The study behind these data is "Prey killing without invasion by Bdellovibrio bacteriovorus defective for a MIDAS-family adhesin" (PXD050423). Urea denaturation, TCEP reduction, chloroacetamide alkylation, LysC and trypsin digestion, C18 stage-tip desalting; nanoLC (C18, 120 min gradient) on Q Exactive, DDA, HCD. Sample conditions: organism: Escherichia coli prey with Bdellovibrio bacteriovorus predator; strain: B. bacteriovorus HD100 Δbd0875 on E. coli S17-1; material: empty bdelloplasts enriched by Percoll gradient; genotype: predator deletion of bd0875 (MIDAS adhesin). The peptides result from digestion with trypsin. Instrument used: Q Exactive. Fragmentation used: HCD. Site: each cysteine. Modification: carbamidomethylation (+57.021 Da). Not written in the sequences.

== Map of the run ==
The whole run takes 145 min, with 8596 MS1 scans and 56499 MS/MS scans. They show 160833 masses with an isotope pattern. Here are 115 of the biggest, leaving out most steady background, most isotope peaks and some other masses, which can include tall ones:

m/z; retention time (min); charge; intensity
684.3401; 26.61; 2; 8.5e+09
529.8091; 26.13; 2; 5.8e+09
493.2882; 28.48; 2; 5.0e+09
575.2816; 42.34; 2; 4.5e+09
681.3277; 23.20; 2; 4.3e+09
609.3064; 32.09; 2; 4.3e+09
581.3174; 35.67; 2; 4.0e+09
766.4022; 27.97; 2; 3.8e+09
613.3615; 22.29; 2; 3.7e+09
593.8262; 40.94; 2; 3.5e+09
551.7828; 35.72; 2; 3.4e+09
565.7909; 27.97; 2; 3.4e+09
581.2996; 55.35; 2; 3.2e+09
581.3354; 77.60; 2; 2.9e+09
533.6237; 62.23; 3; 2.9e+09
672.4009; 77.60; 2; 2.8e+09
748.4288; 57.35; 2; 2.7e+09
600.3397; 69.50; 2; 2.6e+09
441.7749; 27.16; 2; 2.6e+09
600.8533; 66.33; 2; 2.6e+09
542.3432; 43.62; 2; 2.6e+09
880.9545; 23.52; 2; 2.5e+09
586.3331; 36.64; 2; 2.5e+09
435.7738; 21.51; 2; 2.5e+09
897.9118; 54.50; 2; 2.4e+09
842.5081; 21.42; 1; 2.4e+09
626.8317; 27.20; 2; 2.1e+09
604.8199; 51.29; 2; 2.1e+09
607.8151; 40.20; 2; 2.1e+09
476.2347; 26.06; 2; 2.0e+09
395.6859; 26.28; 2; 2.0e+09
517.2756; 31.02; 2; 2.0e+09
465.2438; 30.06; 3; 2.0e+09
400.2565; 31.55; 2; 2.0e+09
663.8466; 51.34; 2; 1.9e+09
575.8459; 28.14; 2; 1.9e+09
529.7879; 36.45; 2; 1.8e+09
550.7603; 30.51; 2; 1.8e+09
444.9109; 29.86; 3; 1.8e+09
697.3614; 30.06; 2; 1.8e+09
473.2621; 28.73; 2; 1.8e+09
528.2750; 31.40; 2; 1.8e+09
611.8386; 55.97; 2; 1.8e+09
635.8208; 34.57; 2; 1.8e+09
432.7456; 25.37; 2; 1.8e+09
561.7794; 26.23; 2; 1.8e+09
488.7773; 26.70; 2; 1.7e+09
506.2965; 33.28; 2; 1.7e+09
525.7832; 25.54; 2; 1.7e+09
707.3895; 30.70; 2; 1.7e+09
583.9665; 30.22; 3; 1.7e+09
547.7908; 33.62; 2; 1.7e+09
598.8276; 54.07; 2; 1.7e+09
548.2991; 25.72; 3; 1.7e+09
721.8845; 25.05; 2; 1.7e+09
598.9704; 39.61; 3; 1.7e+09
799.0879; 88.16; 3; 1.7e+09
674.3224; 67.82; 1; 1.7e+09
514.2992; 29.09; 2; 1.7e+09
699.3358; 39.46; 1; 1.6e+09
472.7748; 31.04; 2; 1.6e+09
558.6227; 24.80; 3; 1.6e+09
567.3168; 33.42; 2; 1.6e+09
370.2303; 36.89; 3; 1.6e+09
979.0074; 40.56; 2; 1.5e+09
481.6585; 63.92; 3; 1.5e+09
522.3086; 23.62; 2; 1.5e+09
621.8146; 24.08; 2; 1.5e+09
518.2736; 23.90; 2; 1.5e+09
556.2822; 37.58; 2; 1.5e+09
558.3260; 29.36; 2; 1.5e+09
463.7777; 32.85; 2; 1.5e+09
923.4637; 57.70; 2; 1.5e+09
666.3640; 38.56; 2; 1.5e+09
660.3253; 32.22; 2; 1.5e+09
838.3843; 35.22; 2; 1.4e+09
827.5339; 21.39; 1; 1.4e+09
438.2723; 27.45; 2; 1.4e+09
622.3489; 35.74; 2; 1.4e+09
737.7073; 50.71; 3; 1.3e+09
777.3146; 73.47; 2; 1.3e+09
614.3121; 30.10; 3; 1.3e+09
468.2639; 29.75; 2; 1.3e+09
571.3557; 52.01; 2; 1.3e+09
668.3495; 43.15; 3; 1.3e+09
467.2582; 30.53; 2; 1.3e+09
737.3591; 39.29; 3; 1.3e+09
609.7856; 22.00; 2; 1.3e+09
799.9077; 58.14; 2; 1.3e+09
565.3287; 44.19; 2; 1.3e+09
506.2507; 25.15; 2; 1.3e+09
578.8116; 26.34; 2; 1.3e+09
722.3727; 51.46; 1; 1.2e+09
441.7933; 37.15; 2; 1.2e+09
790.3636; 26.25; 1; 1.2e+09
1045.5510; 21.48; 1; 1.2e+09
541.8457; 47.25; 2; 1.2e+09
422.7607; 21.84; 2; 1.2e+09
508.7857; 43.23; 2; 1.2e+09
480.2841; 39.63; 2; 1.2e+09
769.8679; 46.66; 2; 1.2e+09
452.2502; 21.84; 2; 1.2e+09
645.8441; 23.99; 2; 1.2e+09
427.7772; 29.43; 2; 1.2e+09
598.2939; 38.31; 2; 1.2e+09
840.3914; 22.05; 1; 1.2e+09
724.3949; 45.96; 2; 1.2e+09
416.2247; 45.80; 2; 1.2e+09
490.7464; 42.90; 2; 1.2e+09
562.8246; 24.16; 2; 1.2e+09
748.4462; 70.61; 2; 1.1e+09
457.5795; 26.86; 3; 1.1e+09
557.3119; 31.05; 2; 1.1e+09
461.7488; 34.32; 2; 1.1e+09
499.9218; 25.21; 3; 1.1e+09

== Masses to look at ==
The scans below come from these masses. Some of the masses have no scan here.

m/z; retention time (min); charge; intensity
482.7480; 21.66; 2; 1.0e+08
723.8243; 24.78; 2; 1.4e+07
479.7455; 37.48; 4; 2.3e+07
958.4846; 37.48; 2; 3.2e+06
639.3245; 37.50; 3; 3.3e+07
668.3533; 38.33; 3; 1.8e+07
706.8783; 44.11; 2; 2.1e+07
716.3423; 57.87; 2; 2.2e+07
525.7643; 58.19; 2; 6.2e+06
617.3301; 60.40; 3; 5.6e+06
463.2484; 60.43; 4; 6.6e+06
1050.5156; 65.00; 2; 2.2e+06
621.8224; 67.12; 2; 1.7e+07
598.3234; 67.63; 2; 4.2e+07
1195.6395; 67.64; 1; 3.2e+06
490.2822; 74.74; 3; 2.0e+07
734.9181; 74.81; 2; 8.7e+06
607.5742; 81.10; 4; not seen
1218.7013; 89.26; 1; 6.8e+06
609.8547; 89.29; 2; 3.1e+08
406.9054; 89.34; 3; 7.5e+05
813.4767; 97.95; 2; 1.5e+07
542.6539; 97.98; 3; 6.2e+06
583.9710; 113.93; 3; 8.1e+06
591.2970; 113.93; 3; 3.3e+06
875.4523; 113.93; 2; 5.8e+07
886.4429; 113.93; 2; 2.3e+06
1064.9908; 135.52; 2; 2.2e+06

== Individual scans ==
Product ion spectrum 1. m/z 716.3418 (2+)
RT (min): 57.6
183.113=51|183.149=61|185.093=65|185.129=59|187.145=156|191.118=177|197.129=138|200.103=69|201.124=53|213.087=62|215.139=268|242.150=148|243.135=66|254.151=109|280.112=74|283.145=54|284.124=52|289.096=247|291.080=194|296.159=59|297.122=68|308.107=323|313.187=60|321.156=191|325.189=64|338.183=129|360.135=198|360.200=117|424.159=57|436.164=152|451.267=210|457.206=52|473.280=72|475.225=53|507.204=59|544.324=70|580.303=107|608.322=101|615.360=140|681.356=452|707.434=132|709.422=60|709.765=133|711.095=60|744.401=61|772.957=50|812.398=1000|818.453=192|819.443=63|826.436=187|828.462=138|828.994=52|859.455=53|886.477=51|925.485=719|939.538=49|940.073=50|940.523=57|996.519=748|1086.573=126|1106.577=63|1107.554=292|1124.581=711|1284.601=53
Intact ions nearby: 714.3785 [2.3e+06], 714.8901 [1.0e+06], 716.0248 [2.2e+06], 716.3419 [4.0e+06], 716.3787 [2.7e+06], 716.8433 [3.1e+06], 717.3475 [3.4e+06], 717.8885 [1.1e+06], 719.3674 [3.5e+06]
First choice: FCQALMTELYR, confident
Matched peaks: 185.13 is internal AL, 200.10 is internal QA, 215.14 is internal EL-CO, 243.14 is internal EL, 280.11 is a2+, 289.10 is internal CQ, 308.11 is b2+, 313.19 is internal QAL, 321.16 is y2-NH3+, 338.18 is y2+, 360.14 is internal CQA, 436.16 is b3+, 451.27 is y3+, 475.23 is internal LMTE, 507.20 is b4+, 580.30 is y4+, 681.36 is y5+, 812.40 is y6+, 925.49 is y7+, 996.52 is y8+, 1106.58 is y9-H2O+, 1107.55 is y9-NH3+, 1124.58 is y9+, 1284.60 is y10+

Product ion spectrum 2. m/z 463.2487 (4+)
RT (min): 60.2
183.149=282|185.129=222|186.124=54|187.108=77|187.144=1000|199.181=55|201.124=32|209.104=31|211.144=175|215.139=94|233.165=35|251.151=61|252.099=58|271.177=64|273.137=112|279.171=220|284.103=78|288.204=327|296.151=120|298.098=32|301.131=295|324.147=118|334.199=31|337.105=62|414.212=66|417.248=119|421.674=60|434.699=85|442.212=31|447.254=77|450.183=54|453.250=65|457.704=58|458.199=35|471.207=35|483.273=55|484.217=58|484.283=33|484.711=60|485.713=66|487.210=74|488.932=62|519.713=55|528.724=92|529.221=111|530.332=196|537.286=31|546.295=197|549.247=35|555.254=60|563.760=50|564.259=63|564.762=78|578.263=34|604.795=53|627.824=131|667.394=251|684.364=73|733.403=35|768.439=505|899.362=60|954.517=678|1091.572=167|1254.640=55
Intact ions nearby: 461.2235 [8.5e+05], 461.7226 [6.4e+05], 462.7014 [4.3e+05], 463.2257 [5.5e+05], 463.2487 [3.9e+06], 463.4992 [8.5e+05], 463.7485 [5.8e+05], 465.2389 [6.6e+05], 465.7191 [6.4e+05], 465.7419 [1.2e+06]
First choice: TIGNPLYHWTHLELR, confident
Matched peaks: 183.15 is internal PL-CO, 187.14 is a2+, 211.14 is internal PL, 215.14 is b2+, 251.15 is internal HL, 271.18 is y2-NH3+, 273.14 is internal YH-CO, 288.20 is y2+, 296.15 is internal HW-CO, 301.13 is internal YH, 324.15 is internal HW, 334.20 is y5++, 414.21 is internal LYH, 417.25 is y3+, 487.21 is internal YHW, 488.93 is y11+++, 530.33 is y4+, 537.29 is y8-H2O++, 546.30 is y8++, 627.82 is y9++, 667.39 is y5+, 684.36 is y10++, 768.44 is y6+, 954.52 is y7+, 1091.57 is y8+, 1254.64 is y9+

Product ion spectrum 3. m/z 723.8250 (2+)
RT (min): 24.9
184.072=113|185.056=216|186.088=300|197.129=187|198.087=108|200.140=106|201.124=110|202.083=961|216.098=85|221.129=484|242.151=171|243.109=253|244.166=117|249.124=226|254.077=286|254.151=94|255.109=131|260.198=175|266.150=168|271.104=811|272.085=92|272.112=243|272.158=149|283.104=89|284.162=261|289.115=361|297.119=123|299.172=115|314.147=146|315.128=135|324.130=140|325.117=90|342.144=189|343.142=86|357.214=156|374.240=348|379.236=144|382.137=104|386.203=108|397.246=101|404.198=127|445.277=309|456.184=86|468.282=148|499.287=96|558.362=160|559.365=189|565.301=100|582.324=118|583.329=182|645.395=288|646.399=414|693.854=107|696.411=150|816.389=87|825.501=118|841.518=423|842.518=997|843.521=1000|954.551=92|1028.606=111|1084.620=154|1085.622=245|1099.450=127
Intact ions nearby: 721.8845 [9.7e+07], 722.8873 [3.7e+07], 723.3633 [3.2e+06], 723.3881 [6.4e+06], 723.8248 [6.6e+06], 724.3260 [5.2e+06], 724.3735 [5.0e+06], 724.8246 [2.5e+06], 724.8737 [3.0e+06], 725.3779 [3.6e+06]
First choice: TFVGYCSEVCPK, unlikely
Matched peaks: 221.13 is a2+, 244.17 is y2+, 249.12 is b2+, 404.20 is y3+, 1099.45 is y9+

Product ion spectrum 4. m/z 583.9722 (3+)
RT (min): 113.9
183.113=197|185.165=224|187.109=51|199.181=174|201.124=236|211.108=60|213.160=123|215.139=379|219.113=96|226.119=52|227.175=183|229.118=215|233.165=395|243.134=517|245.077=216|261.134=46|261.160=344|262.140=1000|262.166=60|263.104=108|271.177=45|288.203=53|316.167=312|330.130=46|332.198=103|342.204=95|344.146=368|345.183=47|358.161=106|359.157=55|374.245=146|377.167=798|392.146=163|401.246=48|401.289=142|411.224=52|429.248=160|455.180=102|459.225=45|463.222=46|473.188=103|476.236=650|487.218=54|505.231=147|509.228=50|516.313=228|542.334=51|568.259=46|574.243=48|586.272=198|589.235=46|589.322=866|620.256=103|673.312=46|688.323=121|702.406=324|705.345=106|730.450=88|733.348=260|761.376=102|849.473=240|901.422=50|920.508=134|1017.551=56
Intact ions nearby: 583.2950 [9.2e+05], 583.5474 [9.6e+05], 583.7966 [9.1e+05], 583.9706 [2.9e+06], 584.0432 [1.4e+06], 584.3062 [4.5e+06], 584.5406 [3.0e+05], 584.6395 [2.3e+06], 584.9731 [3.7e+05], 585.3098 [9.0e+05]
First choice: IEVEDFPAFILVDDK, confident
Matched peaks: 185.17 is internal LV-CO, 199.18 is internal IL-CO, 201.12 is internal EV-CO, 211.11 is internal EV-H2O, 213.16 is internal LV, 215.14 is a2+, 219.11 is internal AF, 227.18 is internal IL, 229.12 is internal EV, 233.17 is internal FI-CO, 243.13 is b2+, 245.08 is internal ED, 261.16 is internal FI, 262.14 is y2+, 263.10 is internal DF, 316.17 is internal FPA, 330.13 is internal VDD, 332.20 is internal AFI, 342.20 is b3+, 344.15 is internal VED, 358.16 is internal EVE, 359.16 is y3-H2O+, 374.25 is internal FIL, 377.17 is y3+, 392.15 is internal EDF, 429.25 is internal PAFI, 473.19 is internal EVED, 476.24 is y4+, 542.33 is internal PAFIL, 568.26 is b5-H2O+, 586.27 is b5+, 589.32 is y5+, 702.41 is y6+, 705.35 is a6+, 733.35 is b6+, 849.47 is y7+, 901.42 is b8+, 920.51 is y8+, 1017.55 is y9+

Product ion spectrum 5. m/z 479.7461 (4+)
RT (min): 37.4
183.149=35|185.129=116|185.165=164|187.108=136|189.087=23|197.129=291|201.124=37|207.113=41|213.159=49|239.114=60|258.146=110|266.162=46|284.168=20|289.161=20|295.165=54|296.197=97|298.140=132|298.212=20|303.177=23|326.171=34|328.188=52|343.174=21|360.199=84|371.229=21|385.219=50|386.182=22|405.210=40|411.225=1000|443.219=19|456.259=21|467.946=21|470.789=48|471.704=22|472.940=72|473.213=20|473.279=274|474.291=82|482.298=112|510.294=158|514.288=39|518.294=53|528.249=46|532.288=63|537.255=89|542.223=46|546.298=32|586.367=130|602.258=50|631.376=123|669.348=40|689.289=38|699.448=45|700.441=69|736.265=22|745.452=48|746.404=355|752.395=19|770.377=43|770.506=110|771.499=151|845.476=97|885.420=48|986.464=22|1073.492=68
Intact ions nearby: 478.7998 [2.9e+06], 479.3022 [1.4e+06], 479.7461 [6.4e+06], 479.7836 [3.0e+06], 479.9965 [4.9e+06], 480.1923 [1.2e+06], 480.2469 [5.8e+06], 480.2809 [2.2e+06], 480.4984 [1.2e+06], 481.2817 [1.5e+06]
First choice: [Delta:H(2)C(2)]-LGVDVYAVSTDTHFTHK, probable
Matched peaks: 197.13 is b2+, 258.15 is internal AVS, 266.16 is y2-H2O+, 296.20 is b3+, 326.17 is y5-H2O++, 385.22 is y3+, 386.18 is internal THF, 411.23 is b4+, 443.22 is y7++, 482.30 is a5+, 510.29 is b5+, 528.25 is y9-H2O++, 532.29 is y4+, 537.26 is y9++, 669.35 is y5+, 885.42 is y7+, 986.46 is y8+, 1073.49 is y9+

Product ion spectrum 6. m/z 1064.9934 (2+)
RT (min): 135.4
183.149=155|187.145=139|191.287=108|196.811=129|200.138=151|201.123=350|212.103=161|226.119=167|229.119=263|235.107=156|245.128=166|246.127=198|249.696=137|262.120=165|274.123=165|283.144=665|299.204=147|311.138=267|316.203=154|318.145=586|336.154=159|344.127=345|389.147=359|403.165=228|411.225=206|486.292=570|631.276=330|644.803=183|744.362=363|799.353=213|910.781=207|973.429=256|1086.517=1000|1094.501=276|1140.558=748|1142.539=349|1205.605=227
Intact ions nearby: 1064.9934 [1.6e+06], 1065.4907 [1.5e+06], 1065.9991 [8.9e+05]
First choice: VECLELDNLMETAYATAVS, probable
Matched peaks: 201.12 is a2+, 229.12 is b2+, 318.15 is internal TAY-H2O, 336.15 is internal TAY, 389.15 is b3+, 403.17 is internal ECL, 631.28 is b5+, 744.36 is b6+, 973.43 is b8+, 1086.52 is b9+

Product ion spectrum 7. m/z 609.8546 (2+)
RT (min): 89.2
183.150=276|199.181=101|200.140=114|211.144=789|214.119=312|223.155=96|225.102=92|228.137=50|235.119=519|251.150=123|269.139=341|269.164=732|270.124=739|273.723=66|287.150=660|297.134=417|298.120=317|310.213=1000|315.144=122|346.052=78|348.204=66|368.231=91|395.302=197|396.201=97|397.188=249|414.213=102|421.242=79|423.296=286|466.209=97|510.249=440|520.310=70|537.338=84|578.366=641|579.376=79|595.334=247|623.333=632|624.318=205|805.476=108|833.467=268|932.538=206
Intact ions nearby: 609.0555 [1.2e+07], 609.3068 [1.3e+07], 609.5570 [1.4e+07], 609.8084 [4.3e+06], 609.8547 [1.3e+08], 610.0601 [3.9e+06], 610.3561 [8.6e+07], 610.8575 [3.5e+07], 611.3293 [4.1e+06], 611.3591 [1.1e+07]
First choice: QWVNLPLVLH, confident
Matched peaks: 183.15 is internal LP-CO, 211.14 is internal LP, 214.12 is internal VN, 251.15 is y2-H2O+, 269.16 is y2+, 287.15 is a2+, 297.13 is b2-H2O+, 298.12 is b2-NH3+, 310.21 is internal PLV, 315.14 is b2+, 368.23 is y3+, 396.20 is b3-H2O+, 397.19 is b3-NH3+, 414.21 is b3+, 423.30 is internal LPLV, 510.25 is b4-H2O+, 578.37 is y5+, 623.33 is b5-H2O+, 624.32 is b5-NH3+, 833.47 is b7-H2O+, 932.54 is b8-H2O+

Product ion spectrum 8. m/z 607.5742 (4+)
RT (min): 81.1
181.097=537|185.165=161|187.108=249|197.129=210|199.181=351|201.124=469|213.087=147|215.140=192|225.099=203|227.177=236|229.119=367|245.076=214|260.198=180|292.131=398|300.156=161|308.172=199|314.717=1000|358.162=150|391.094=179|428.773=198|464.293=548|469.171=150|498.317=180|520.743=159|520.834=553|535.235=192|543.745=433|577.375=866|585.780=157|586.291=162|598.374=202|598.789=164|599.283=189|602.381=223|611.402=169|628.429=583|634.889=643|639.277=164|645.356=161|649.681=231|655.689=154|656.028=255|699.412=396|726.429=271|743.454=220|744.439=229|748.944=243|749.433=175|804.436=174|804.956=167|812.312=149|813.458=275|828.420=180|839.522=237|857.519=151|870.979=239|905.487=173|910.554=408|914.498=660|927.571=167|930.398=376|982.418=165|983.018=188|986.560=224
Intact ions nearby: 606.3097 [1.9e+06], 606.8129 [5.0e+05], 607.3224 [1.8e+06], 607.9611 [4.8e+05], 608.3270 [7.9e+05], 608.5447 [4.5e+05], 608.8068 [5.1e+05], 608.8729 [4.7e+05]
First choice: YQAVHSDEVEDILALDIALRR selected as M+1, confident
Matched peaks: 199.18 is internal IL-CO, 201.12 is internal EV-CO, 225.10 is internal HS, 227.18 is internal IL, 229.12 is internal EV, 245.08 is internal DE, 292.13 is b2+, 300.16 is internal ALD, 308.17 is internal AVH, 314.72 is y5++, 358.16 is internal EVE, 428.77 is y7++, 464.29 is y8++, 469.17 is internal HSDE, 498.32 is y4-NH3+, 520.83 is y9++, 577.38 is y10++, 611.40 is y5-NH3+, 628.43 is y5+, 634.89 is y11++, 655.69 is y17+++, 656.03 is y17+++ M+1, 699.41 is y12++, 726.43 is y6-NH3+, 743.45 is y6+, 748.94 is y13++, 804.96 is y14-NH3++, 813.46 is y14++, 839.52 is y7-NH3+, 870.98 is y15++, 905.49 is y16-H2O++, 910.55 is y8-NH3+, 914.50 is y16++, 927.57 is y8+, 930.40 is b8+, 983.02 is y17++

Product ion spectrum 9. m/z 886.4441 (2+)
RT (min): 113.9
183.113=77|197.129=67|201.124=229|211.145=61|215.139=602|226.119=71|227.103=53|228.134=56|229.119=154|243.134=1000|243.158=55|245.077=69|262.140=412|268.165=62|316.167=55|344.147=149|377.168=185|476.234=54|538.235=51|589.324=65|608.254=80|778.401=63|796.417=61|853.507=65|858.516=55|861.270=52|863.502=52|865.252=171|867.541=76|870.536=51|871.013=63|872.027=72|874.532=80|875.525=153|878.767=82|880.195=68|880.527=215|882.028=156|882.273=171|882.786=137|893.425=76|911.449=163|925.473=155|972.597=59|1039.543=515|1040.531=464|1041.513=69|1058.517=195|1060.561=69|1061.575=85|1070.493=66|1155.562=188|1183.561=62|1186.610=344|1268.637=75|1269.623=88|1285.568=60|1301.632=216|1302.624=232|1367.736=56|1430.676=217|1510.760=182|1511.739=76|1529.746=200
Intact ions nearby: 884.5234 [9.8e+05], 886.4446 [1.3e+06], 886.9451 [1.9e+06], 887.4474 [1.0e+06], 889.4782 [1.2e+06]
Compared with scan 4, the neutral mass is about 21.98 Da heavier. Shared peaks include that scan's b2+, y2+, y3+, y4+ and y5+. Shifted by that mass: scan 4's b5+ to 608.25.
First choice: IEVEDFPAFILVDDK with a sodium ion in place of a proton (+21.982 Da); the site is not settled, probable
Matched peaks: 215.14 is a2+, 243.13 is b2+, 262.14 is y2+, 316.17 is internal FPA, 377.17 is y3+, 476.23 is y4+, 589.32 is y5+, 608.25 is b5+, 1070.49 is b9+, 1183.56 is b10+, 1301.63 is y11+, 1302.62 is y11+ M+1, 1430.68 is y12+, 1510.76 is b13+, 1511.74 is y13-H2O+, 1529.75 is y13+

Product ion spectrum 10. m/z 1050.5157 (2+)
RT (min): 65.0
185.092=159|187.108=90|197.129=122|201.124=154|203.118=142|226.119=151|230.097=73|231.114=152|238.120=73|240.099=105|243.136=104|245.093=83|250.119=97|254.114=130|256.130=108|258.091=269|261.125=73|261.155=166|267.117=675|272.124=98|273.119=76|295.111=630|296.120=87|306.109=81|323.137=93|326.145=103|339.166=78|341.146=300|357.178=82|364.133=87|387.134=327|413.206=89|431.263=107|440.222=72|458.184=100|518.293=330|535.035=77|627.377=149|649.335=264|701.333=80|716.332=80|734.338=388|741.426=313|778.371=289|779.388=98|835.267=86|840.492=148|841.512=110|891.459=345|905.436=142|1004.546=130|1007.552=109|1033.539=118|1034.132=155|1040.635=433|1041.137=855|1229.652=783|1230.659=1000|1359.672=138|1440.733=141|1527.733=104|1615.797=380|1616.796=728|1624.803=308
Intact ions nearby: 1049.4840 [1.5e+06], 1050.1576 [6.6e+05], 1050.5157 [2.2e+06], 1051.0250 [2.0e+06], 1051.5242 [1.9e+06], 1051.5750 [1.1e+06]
First choice: VSSTTPSSGEYLLEMSGINK, confident
Matched peaks: 187.11 is b2+, 256.13 is b3-H2O+, 261.16 is y2+, 357.18 is b4-H2O+, 431.26 is y4+, 518.29 is y5+, 649.34 is y6+, 778.37 is y7+, 891.46 is y8+, 905.44 is y17-NH3++, 1004.55 is y9+, 1527.73 is y14+, 1624.80 is y15+

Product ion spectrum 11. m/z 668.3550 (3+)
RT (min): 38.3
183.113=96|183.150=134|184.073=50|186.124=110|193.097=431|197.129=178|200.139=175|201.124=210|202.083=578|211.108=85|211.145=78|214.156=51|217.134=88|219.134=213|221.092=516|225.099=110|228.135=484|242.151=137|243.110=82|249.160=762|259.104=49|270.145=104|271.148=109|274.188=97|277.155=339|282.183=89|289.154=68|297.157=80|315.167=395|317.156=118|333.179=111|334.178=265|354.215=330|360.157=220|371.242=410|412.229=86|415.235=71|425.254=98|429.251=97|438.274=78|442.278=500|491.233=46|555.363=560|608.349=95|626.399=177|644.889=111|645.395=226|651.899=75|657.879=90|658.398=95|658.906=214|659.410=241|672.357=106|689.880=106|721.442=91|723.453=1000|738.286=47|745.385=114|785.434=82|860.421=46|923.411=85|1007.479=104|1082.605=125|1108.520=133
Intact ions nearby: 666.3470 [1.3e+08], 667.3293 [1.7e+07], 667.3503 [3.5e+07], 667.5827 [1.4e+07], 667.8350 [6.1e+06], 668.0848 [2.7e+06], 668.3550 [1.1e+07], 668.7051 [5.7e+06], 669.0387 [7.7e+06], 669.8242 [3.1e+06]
First choice: unknown
A peptide near this m/z would explain some peaks: IYIQNVDHCNTHSPFDPAIAPVR/4 at m/z 666.83, with 274.19 is y2+, 277.16 is b2+, 371.24 is y3+, 442.28 is y4+, 555.36 is y5+, 626.40 is y6+, 723.45 is y7+, 1082.61 is y10+

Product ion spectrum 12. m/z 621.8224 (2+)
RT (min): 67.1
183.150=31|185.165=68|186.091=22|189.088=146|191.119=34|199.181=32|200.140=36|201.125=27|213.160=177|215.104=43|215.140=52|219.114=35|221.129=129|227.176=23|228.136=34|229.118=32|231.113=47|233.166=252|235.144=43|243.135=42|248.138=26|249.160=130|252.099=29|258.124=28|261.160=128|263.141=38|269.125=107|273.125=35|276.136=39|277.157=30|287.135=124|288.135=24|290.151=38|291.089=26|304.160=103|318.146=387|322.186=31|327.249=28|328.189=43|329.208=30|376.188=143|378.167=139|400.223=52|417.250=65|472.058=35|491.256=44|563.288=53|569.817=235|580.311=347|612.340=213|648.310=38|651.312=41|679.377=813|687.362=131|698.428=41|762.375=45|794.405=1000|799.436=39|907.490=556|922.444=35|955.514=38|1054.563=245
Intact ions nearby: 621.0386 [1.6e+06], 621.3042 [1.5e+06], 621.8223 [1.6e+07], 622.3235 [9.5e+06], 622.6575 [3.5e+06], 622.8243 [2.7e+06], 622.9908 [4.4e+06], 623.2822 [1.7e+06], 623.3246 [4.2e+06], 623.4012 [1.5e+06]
First choice: STFLDVYIER, confident
Matched peaks: 189.09 is b2+, 201.13 is internal LD-CO, 215.10 is internal DV, 215.14 is internal IE-CO, 229.12 is internal LD, 233.17 is internal FL-CO, 235.14 is internal VY-CO, 243.14 is internal IE, 249.16 is internal YI-CO, 261.16 is internal FL, 263.14 is internal VY, 277.16 is internal YI, 287.14 is y2-NH3+, 304.16 is y2+, 318.15 is b3-H2O+, 328.19 is internal LDV, 376.19 is internal FLD, 378.17 is internal DVY, 400.22 is y3-NH3+, 417.25 is y3+, 563.29 is y4-NH3+, 580.31 is y4+, 679.38 is y5+, 794.41 is y6+, 907.49 is y7+, 1054.56 is y8+

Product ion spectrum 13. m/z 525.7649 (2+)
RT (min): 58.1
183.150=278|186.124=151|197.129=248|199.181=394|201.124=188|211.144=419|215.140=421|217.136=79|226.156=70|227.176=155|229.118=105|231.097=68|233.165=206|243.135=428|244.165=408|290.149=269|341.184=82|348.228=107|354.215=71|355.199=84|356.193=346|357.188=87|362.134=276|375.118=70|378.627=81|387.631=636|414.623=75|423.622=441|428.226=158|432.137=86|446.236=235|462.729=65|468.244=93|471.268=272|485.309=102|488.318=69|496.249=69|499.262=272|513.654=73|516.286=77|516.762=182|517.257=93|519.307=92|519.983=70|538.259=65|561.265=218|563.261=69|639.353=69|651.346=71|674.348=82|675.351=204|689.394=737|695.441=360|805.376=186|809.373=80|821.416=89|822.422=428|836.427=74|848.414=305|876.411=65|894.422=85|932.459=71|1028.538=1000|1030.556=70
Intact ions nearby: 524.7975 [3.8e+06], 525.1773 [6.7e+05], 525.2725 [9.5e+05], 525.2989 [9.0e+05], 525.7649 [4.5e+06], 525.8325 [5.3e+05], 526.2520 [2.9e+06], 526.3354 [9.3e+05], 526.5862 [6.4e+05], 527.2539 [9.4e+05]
First choice: unidentified

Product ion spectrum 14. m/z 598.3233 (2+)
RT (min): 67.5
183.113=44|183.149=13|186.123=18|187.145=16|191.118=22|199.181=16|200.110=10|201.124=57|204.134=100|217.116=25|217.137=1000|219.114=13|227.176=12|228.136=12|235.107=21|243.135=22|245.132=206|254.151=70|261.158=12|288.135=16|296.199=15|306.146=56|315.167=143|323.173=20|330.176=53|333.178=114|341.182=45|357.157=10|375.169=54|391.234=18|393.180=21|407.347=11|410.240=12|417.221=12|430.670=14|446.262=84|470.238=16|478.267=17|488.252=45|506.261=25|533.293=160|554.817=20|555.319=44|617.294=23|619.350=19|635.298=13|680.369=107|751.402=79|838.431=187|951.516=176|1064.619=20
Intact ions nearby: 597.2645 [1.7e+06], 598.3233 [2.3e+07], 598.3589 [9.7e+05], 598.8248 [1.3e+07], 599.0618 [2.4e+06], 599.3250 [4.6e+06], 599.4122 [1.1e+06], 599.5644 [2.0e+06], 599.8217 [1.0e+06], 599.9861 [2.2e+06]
First choice: MILSAFSLEGK, confident
Matched peaks: 183.11 is internal LS-H2O, 186.12 is y2-H2O+, 191.12 is internal AF-CO, 199.18 is internal IL-CO, 201.12 is internal LS, 204.13 is y2+, 217.14 is a2+, 219.11 is internal AF, 227.18 is internal IL, 235.11 is internal FS, 243.14 is internal LE, 245.13 is b2+, 288.14 is internal SAF-H2O, 306.15 is internal SAF, 315.17 is y3-H2O+, 333.18 is y3+, 393.18 is internal SAFS, 446.26 is y4+, 533.29 is y5+, 680.37 is y6+, 751.40 is y7+, 838.43 is y8+, 951.52 is y9+

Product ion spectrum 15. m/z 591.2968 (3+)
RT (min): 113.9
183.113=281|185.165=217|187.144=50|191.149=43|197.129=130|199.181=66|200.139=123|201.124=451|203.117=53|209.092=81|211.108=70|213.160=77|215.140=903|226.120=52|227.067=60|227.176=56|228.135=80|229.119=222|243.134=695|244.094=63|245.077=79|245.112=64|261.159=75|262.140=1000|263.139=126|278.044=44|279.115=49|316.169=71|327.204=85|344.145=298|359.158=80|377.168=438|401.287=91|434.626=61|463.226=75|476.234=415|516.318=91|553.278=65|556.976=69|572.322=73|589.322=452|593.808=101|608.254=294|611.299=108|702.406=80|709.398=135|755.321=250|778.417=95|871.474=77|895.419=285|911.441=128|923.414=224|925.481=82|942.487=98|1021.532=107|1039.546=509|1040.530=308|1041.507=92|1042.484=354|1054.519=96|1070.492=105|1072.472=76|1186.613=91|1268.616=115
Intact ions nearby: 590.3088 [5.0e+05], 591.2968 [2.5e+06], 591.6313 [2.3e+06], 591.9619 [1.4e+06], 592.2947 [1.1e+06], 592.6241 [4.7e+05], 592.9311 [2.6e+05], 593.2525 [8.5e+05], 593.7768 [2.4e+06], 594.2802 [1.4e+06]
First choice: no reliable match

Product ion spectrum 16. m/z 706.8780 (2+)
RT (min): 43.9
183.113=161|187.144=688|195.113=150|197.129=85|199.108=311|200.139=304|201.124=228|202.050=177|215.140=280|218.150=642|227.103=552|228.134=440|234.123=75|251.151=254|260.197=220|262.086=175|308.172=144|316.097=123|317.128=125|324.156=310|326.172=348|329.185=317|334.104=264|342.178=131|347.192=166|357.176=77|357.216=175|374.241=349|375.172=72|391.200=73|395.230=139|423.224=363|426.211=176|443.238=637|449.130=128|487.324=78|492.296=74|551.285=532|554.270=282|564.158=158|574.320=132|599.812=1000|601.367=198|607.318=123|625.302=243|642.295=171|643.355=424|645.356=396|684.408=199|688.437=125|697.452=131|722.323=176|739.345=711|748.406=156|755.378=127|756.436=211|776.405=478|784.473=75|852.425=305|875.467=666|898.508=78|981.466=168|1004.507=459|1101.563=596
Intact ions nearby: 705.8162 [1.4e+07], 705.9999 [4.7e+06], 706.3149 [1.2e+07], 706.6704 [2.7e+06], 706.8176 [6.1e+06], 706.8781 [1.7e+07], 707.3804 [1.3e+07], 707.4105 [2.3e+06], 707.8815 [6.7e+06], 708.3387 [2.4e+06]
First choice: TLPPEVMANIEAK, confident
Matched peaks: 187.14 is a2+, 197.13 is b2-H2O+, 200.14 is y2-H2O+, 201.12 is y2-NH3+, 215.14 is b2+, 218.15 is y2+, 317.13 is internal MAN, 324.16 is internal PPE, 326.17 is internal PEV, 329.19 is y3-H2O+, 347.19 is y3+, 357.18 is internal NIE, 423.22 is internal PPEV, 551.29 is y10++, 554.27 is internal PPEVM, 574.32 is y5+, 599.81 is y11++, 625.30 is internal PPEVMA, 642.30 is internal PEVMAN, 645.36 is y6+, 776.41 is y7+, 875.47 is y8+, 1004.51 is y9+, 1101.56 is y10+

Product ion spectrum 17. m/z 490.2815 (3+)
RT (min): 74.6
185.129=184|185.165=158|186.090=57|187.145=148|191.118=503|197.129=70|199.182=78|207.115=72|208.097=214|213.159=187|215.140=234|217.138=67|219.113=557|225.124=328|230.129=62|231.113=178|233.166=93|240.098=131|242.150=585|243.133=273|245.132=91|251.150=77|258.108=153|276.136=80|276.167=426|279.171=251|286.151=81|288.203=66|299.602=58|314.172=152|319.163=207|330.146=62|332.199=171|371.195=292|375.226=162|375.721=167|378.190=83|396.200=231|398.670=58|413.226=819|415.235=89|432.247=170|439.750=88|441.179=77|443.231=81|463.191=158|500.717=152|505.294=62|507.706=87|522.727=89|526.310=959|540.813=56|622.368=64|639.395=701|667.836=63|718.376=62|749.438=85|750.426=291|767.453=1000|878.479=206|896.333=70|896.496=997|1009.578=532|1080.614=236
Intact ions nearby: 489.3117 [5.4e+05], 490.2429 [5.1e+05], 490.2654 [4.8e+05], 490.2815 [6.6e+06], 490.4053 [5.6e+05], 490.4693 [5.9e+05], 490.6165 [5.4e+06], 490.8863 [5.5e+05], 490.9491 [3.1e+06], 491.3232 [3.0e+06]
First choice: LQFALEQLLHTR, confident
Matched peaks: 185.13 is internal AL, 191.12 is internal FA-CO, 207.12 is y3++, 215.14 is internal LE-CO, 219.11 is internal FA, 225.12 is b2-NH3+, 240.10 is internal EQ-H2O, 242.15 is b2+, 243.13 is internal LE, 251.15 is internal LH, 258.11 is internal EQ, 276.14 is internal QF, 276.17 is y2+, 314.17 is internal ALE, 332.20 is internal FAL, 371.20 is internal LEQ, 375.23 is y6-H2O++, 375.72 is y6-NH3++, 396.20 is y3-NH3+, 413.23 is y3+, 439.75 is y7-H2O++, 443.23 is b4-NH3+, 505.29 is y8++, 526.31 is y4+, 540.81 is y9++, 622.37 is y5-NH3+, 639.40 is y5+, 749.44 is y6-H2O+, 750.43 is y6-NH3+, 767.45 is y6+, 878.48 is y7-H2O+, 896.50 is y7+, 1009.58 is y8+, 1080.61 is y9+

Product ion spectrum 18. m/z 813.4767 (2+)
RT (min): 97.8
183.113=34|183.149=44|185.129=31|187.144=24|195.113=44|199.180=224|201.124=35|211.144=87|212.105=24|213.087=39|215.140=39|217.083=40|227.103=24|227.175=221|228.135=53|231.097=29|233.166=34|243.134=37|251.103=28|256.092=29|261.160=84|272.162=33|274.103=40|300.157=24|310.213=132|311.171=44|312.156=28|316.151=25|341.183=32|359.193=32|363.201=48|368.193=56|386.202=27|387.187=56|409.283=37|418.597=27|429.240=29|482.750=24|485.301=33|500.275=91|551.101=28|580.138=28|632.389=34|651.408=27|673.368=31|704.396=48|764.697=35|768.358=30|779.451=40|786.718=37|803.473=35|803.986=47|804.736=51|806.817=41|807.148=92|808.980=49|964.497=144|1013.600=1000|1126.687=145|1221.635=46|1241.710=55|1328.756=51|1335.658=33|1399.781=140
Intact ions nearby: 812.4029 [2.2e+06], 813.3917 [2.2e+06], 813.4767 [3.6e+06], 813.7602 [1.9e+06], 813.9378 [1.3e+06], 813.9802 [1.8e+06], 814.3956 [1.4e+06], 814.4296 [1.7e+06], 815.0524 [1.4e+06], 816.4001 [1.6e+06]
First choice: LLASDIPLVVIETSR, confident
Matched peaks: 183.15 is internal IP-CO, 185.13 is internal LA, 199.18 is a2+, 211.14 is internal IP, 213.09 is internal ET-H2O, 215.14 is internal IE-CO, 227.18 is b2+, 231.10 is internal ET, 243.13 is internal IE, 256.09 is internal ASD-H2O, 272.16 is internal LAS, 274.10 is internal ASD, 310.21 is internal PLV, 316.15 is internal SDI, 363.20 is y3+, 387.19 is internal LASD, 409.28 is internal PLVV, 500.28 is b5+, 651.41 is internal PLVVIE, 704.40 is y6+, 803.47 is y7+, 1013.60 is y9+, 1126.69 is y10+, 1241.71 is y11+, 1328.76 is y12+, 1399.78 is y13+

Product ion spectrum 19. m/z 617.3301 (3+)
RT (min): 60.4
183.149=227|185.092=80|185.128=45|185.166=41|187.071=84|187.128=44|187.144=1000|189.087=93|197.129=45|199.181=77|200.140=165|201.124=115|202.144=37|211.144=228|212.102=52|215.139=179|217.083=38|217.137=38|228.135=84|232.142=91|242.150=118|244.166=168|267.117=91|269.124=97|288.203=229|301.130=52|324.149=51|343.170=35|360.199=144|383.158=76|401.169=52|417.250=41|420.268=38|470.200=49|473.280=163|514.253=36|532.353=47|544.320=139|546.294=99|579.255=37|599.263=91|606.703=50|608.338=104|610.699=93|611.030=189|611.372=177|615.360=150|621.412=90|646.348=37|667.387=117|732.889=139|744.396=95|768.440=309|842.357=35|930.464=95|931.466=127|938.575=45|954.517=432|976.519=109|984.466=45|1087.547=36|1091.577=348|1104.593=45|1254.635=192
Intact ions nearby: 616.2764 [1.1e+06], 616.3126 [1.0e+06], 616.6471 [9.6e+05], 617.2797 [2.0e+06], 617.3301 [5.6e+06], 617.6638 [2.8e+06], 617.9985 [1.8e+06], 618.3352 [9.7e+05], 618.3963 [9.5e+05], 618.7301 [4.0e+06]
Same neutral mass as scan 2, at another charge and at about the same time. Shared peaks include that scan's y2+, y3+, y5+, y6+, y7+, y8+, y8++ and y9+.
First choice: TIGNPLYHWTHLELR, confident
Matched peaks: 183.15 is internal PL-CO, 187.14 is a2+, 197.13 is b2-H2O+, 211.14 is internal PL, 212.10 is internal NP, 215.14 is b2+, 244.17 is a3+, 269.12 is internal GNP, 288.20 is y2+, 301.13 is internal YH, 417.25 is y3+, 546.29 is y8++, 667.39 is y5+, 732.89 is y11++, 768.44 is y6+, 954.52 is y7+, 1091.58 is y8+, 1254.64 is y9+

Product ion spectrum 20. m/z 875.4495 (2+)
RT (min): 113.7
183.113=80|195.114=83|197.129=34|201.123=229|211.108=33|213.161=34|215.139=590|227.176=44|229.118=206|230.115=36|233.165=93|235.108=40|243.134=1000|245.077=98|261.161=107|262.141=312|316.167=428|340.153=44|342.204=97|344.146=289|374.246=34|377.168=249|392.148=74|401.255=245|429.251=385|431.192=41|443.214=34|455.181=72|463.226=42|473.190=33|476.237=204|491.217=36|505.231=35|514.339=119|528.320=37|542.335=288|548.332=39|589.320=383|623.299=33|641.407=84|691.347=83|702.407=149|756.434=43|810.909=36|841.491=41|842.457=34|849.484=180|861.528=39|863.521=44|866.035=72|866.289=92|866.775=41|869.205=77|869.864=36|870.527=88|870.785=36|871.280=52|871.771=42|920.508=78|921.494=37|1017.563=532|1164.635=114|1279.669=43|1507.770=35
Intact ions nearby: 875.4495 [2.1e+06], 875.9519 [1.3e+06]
Same neutral mass as scan 4, in a different charge state and at about the same time. The peaks in common include scan 4's y2+, y3+, y4+, y5+, y6+, y7+, y8+ and y9+.
First choice: IEVEDFPAFILVDDK, confident
Matched peaks: 201.12 is internal EV-CO, 211.11 is internal EV-H2O, 213.16 is internal LV, 215.14 is a2+, 227.18 is internal IL, 229.12 is internal EV, 233.17 is internal FI-CO, 243.13 is b2+, 245.08 is internal ED, 261.16 is internal FI, 262.14 is y2+, 316.17 is internal FPA, 342.20 is b3+, 344.15 is internal VED, 374.25 is internal FIL, 377.17 is y3+, 392.15 is internal EDF, 429.25 is internal PAFI, 431.19 is internal DFPA, 443.21 is internal LVDD, 473.19 is internal EVED, 476.24 is y4+, 491.22 is internal VEDF, 542.34 is internal PAFIL, 589.32 is y5+, 641.41 is internal PAFILV, 702.41 is y6+, 849.48 is y7+, 920.51 is y8+, 1017.56 is y9+, 1164.64 is y10+, 1279.67 is y11+, 1507.77 is y13+

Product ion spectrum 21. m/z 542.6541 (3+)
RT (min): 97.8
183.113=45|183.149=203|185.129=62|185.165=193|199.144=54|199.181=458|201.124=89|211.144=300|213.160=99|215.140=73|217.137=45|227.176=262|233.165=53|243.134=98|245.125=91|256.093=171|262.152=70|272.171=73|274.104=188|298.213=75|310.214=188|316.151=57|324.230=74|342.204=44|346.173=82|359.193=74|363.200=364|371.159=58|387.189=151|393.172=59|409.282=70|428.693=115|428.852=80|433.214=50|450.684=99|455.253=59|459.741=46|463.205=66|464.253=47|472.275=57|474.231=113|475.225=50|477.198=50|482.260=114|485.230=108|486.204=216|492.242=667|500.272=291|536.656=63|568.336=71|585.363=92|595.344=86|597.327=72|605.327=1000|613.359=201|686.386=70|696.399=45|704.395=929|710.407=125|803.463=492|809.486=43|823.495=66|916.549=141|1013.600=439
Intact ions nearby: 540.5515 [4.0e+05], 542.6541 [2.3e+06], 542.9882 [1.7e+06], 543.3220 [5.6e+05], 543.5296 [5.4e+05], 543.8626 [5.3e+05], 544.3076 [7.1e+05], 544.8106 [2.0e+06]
The same neutral mass as scan 18, at another charge and at about the same time. Shared peaks include scan 18's b2+, b5+, y3+, y6+, y7+ and y9+.
First choice: LLASDIPLVVIETSR, confident
Matched peaks: 183.15 is internal IP-CO, 185.13 is internal LA, 185.17 is internal LV-CO, 199.14 is internal VV, 199.18 is a2+, 211.14 is internal IP, 213.16 is internal LV, 215.14 is internal IE-CO, 227.18 is b2+, 243.13 is internal IE, 245.13 is y2-NH3+, 256.09 is internal ASD-H2O, 262.15 is y2+, 274.10 is internal ASD, 298.21 is b3+, 310.21 is internal PLV, 316.15 is internal SDI, 324.23 is internal IPL, 342.20 is internal VIE, 346.17 is y3-NH3+, 363.20 is y3+, 387.19 is internal LASD, 409.28 is internal PLVV, 472.28 is a5+, 474.23 is y4-H2O+, 482.26 is b5-H2O+, 492.24 is y4+, 500.27 is b5+, 536.66 is precursor-H2O+++, 585.36 is a6+, 595.34 is b6-H2O+, 605.33 is y5+, 613.36 is b6+, 686.39 is y6-H2O+, 704.40 is y6+, 710.41 is b7+, 803.46 is y7+, 823.50 is b8+, 916.55 is y8+, 1013.60 is y9+

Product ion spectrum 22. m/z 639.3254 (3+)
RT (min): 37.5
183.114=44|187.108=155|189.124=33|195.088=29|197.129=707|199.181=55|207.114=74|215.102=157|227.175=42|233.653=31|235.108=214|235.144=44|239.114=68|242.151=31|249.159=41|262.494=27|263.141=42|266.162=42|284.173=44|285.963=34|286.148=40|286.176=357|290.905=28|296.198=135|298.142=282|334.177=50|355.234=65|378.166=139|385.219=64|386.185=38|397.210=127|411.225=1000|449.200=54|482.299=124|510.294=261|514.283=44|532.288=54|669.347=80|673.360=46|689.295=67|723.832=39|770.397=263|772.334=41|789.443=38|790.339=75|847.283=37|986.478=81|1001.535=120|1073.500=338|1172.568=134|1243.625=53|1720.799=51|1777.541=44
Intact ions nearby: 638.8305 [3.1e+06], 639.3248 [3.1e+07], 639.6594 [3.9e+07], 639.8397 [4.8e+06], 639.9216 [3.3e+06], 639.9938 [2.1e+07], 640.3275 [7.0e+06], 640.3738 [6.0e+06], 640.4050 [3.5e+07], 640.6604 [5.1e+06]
Same neutral mass as scan 5, in a different charge state and at about the same time. Recurring here: scan 5's b3+, b4+, b5+, y3+, y4+, y5+, y8+ and y9+.
First choice: [Delta:H(2)C(2)]-LGVDVYAVSTDTHFTHK, probable
Matched peaks: 187.11 is internal VS, 197.13 is b2+, 207.11 is internal YA-CO, 215.10 is internal VD, 235.11 is internal YA, 235.14 is internal VY-CO, 239.11 is internal TH, 263.14 is internal VY, 266.16 is y2-H2O+, 284.17 is y2+, 296.20 is b3+, 334.18 is internal VYA, 378.17 is internal DVY, 385.22 is y3+, 386.19 is internal THF, 411.23 is b4+, 482.30 is a5+, 510.29 is b5+, 514.28 is y4-H2O+, 532.29 is y4+, 669.35 is y5+, 673.36 is b6+, 770.40 is y6+, 986.48 is y8+, 1073.50 is y9+, 1172.57 is y10+

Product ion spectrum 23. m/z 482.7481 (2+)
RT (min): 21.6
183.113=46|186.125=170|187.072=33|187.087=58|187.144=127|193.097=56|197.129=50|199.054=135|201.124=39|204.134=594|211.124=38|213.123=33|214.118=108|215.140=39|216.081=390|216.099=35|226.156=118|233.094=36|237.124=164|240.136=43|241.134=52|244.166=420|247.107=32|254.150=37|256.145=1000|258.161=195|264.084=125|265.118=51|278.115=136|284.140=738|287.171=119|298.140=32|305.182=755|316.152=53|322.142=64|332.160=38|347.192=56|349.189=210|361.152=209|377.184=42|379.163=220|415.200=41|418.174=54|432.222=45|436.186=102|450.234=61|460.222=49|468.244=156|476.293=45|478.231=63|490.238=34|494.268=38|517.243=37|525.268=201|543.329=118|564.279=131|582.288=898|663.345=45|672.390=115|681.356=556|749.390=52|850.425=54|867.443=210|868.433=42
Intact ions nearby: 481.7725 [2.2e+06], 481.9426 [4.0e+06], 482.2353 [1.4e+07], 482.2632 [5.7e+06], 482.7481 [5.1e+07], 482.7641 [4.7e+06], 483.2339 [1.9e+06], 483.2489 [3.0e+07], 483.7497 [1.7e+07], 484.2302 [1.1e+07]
First choice: PWVGGYTGK, confident
Matched peaks: 186.13 is y2-H2O+, 204.13 is y2+, 214.12 is internal VGG, 237.12 is internal YT-CO, 247.11 is internal YT-H2O, 256.15 is a2+, 265.12 is internal YT, 278.12 is internal GGY, 284.14 is b2+, 287.17 is y3-H2O+, 305.18 is y3+, 322.14 is internal GYT, 377.18 is internal VGGY, 379.16 is internal GGYT, 450.23 is y4-H2O+, 468.24 is y4+, 525.27 is y5+, 564.28 is y6-H2O+, 582.29 is y6+, 663.35 is y7-H2O+, 681.36 is y7+, 867.44 is y8+

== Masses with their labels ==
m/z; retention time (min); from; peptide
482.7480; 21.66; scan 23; PWVGGYTGK
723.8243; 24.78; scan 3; TFVGYCSEVCPK (only a guess)
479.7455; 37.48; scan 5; [Delta:H(2)C(2)]-LGVDVYAVSTDTHFTHK
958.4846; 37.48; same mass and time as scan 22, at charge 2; [Delta:H(2)C(2)]-LGVDVYAVSTDTHFTHK
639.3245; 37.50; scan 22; [Delta:H(2)C(2)]-LGVDVYAVSTDTHFTHK
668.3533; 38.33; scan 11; no label
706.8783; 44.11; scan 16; TLPPEVMANIEAK
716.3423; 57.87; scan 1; FCQALMTELYR
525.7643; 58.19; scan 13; no label
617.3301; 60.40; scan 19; TIGNPLYHWTHLELR
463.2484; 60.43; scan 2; TIGNPLYHWTHLELR
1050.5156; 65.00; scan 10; VSSTTPSSGEYLLEMSGINK
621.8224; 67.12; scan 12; STFLDVYIER
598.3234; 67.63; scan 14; MILSAFSLEGK
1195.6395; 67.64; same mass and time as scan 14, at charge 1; MILSAFSLEGK
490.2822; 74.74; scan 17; LQFALEQLLHTR
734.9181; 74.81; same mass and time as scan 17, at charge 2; LQFALEQLLHTR
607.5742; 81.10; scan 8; YQAVHSDEVEDILALDIALRR selected as M+1
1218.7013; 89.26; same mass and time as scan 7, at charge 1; QWVNLPLVLH
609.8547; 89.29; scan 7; QWVNLPLVLH
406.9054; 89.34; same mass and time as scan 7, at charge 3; QWVNLPLVLH
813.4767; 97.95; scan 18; LLASDIPLVVIETSR
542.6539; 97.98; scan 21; LLASDIPLVVIETSR
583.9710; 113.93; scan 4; IEVEDFPAFILVDDK
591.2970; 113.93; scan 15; no label
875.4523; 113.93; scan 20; IEVEDFPAFILVDDK
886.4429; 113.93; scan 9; IEVEDFPAFILVDDK + a sodium ion in place of a proton (+21.982 Da) (site open)
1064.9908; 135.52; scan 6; VECLELDNLMETAYATAVS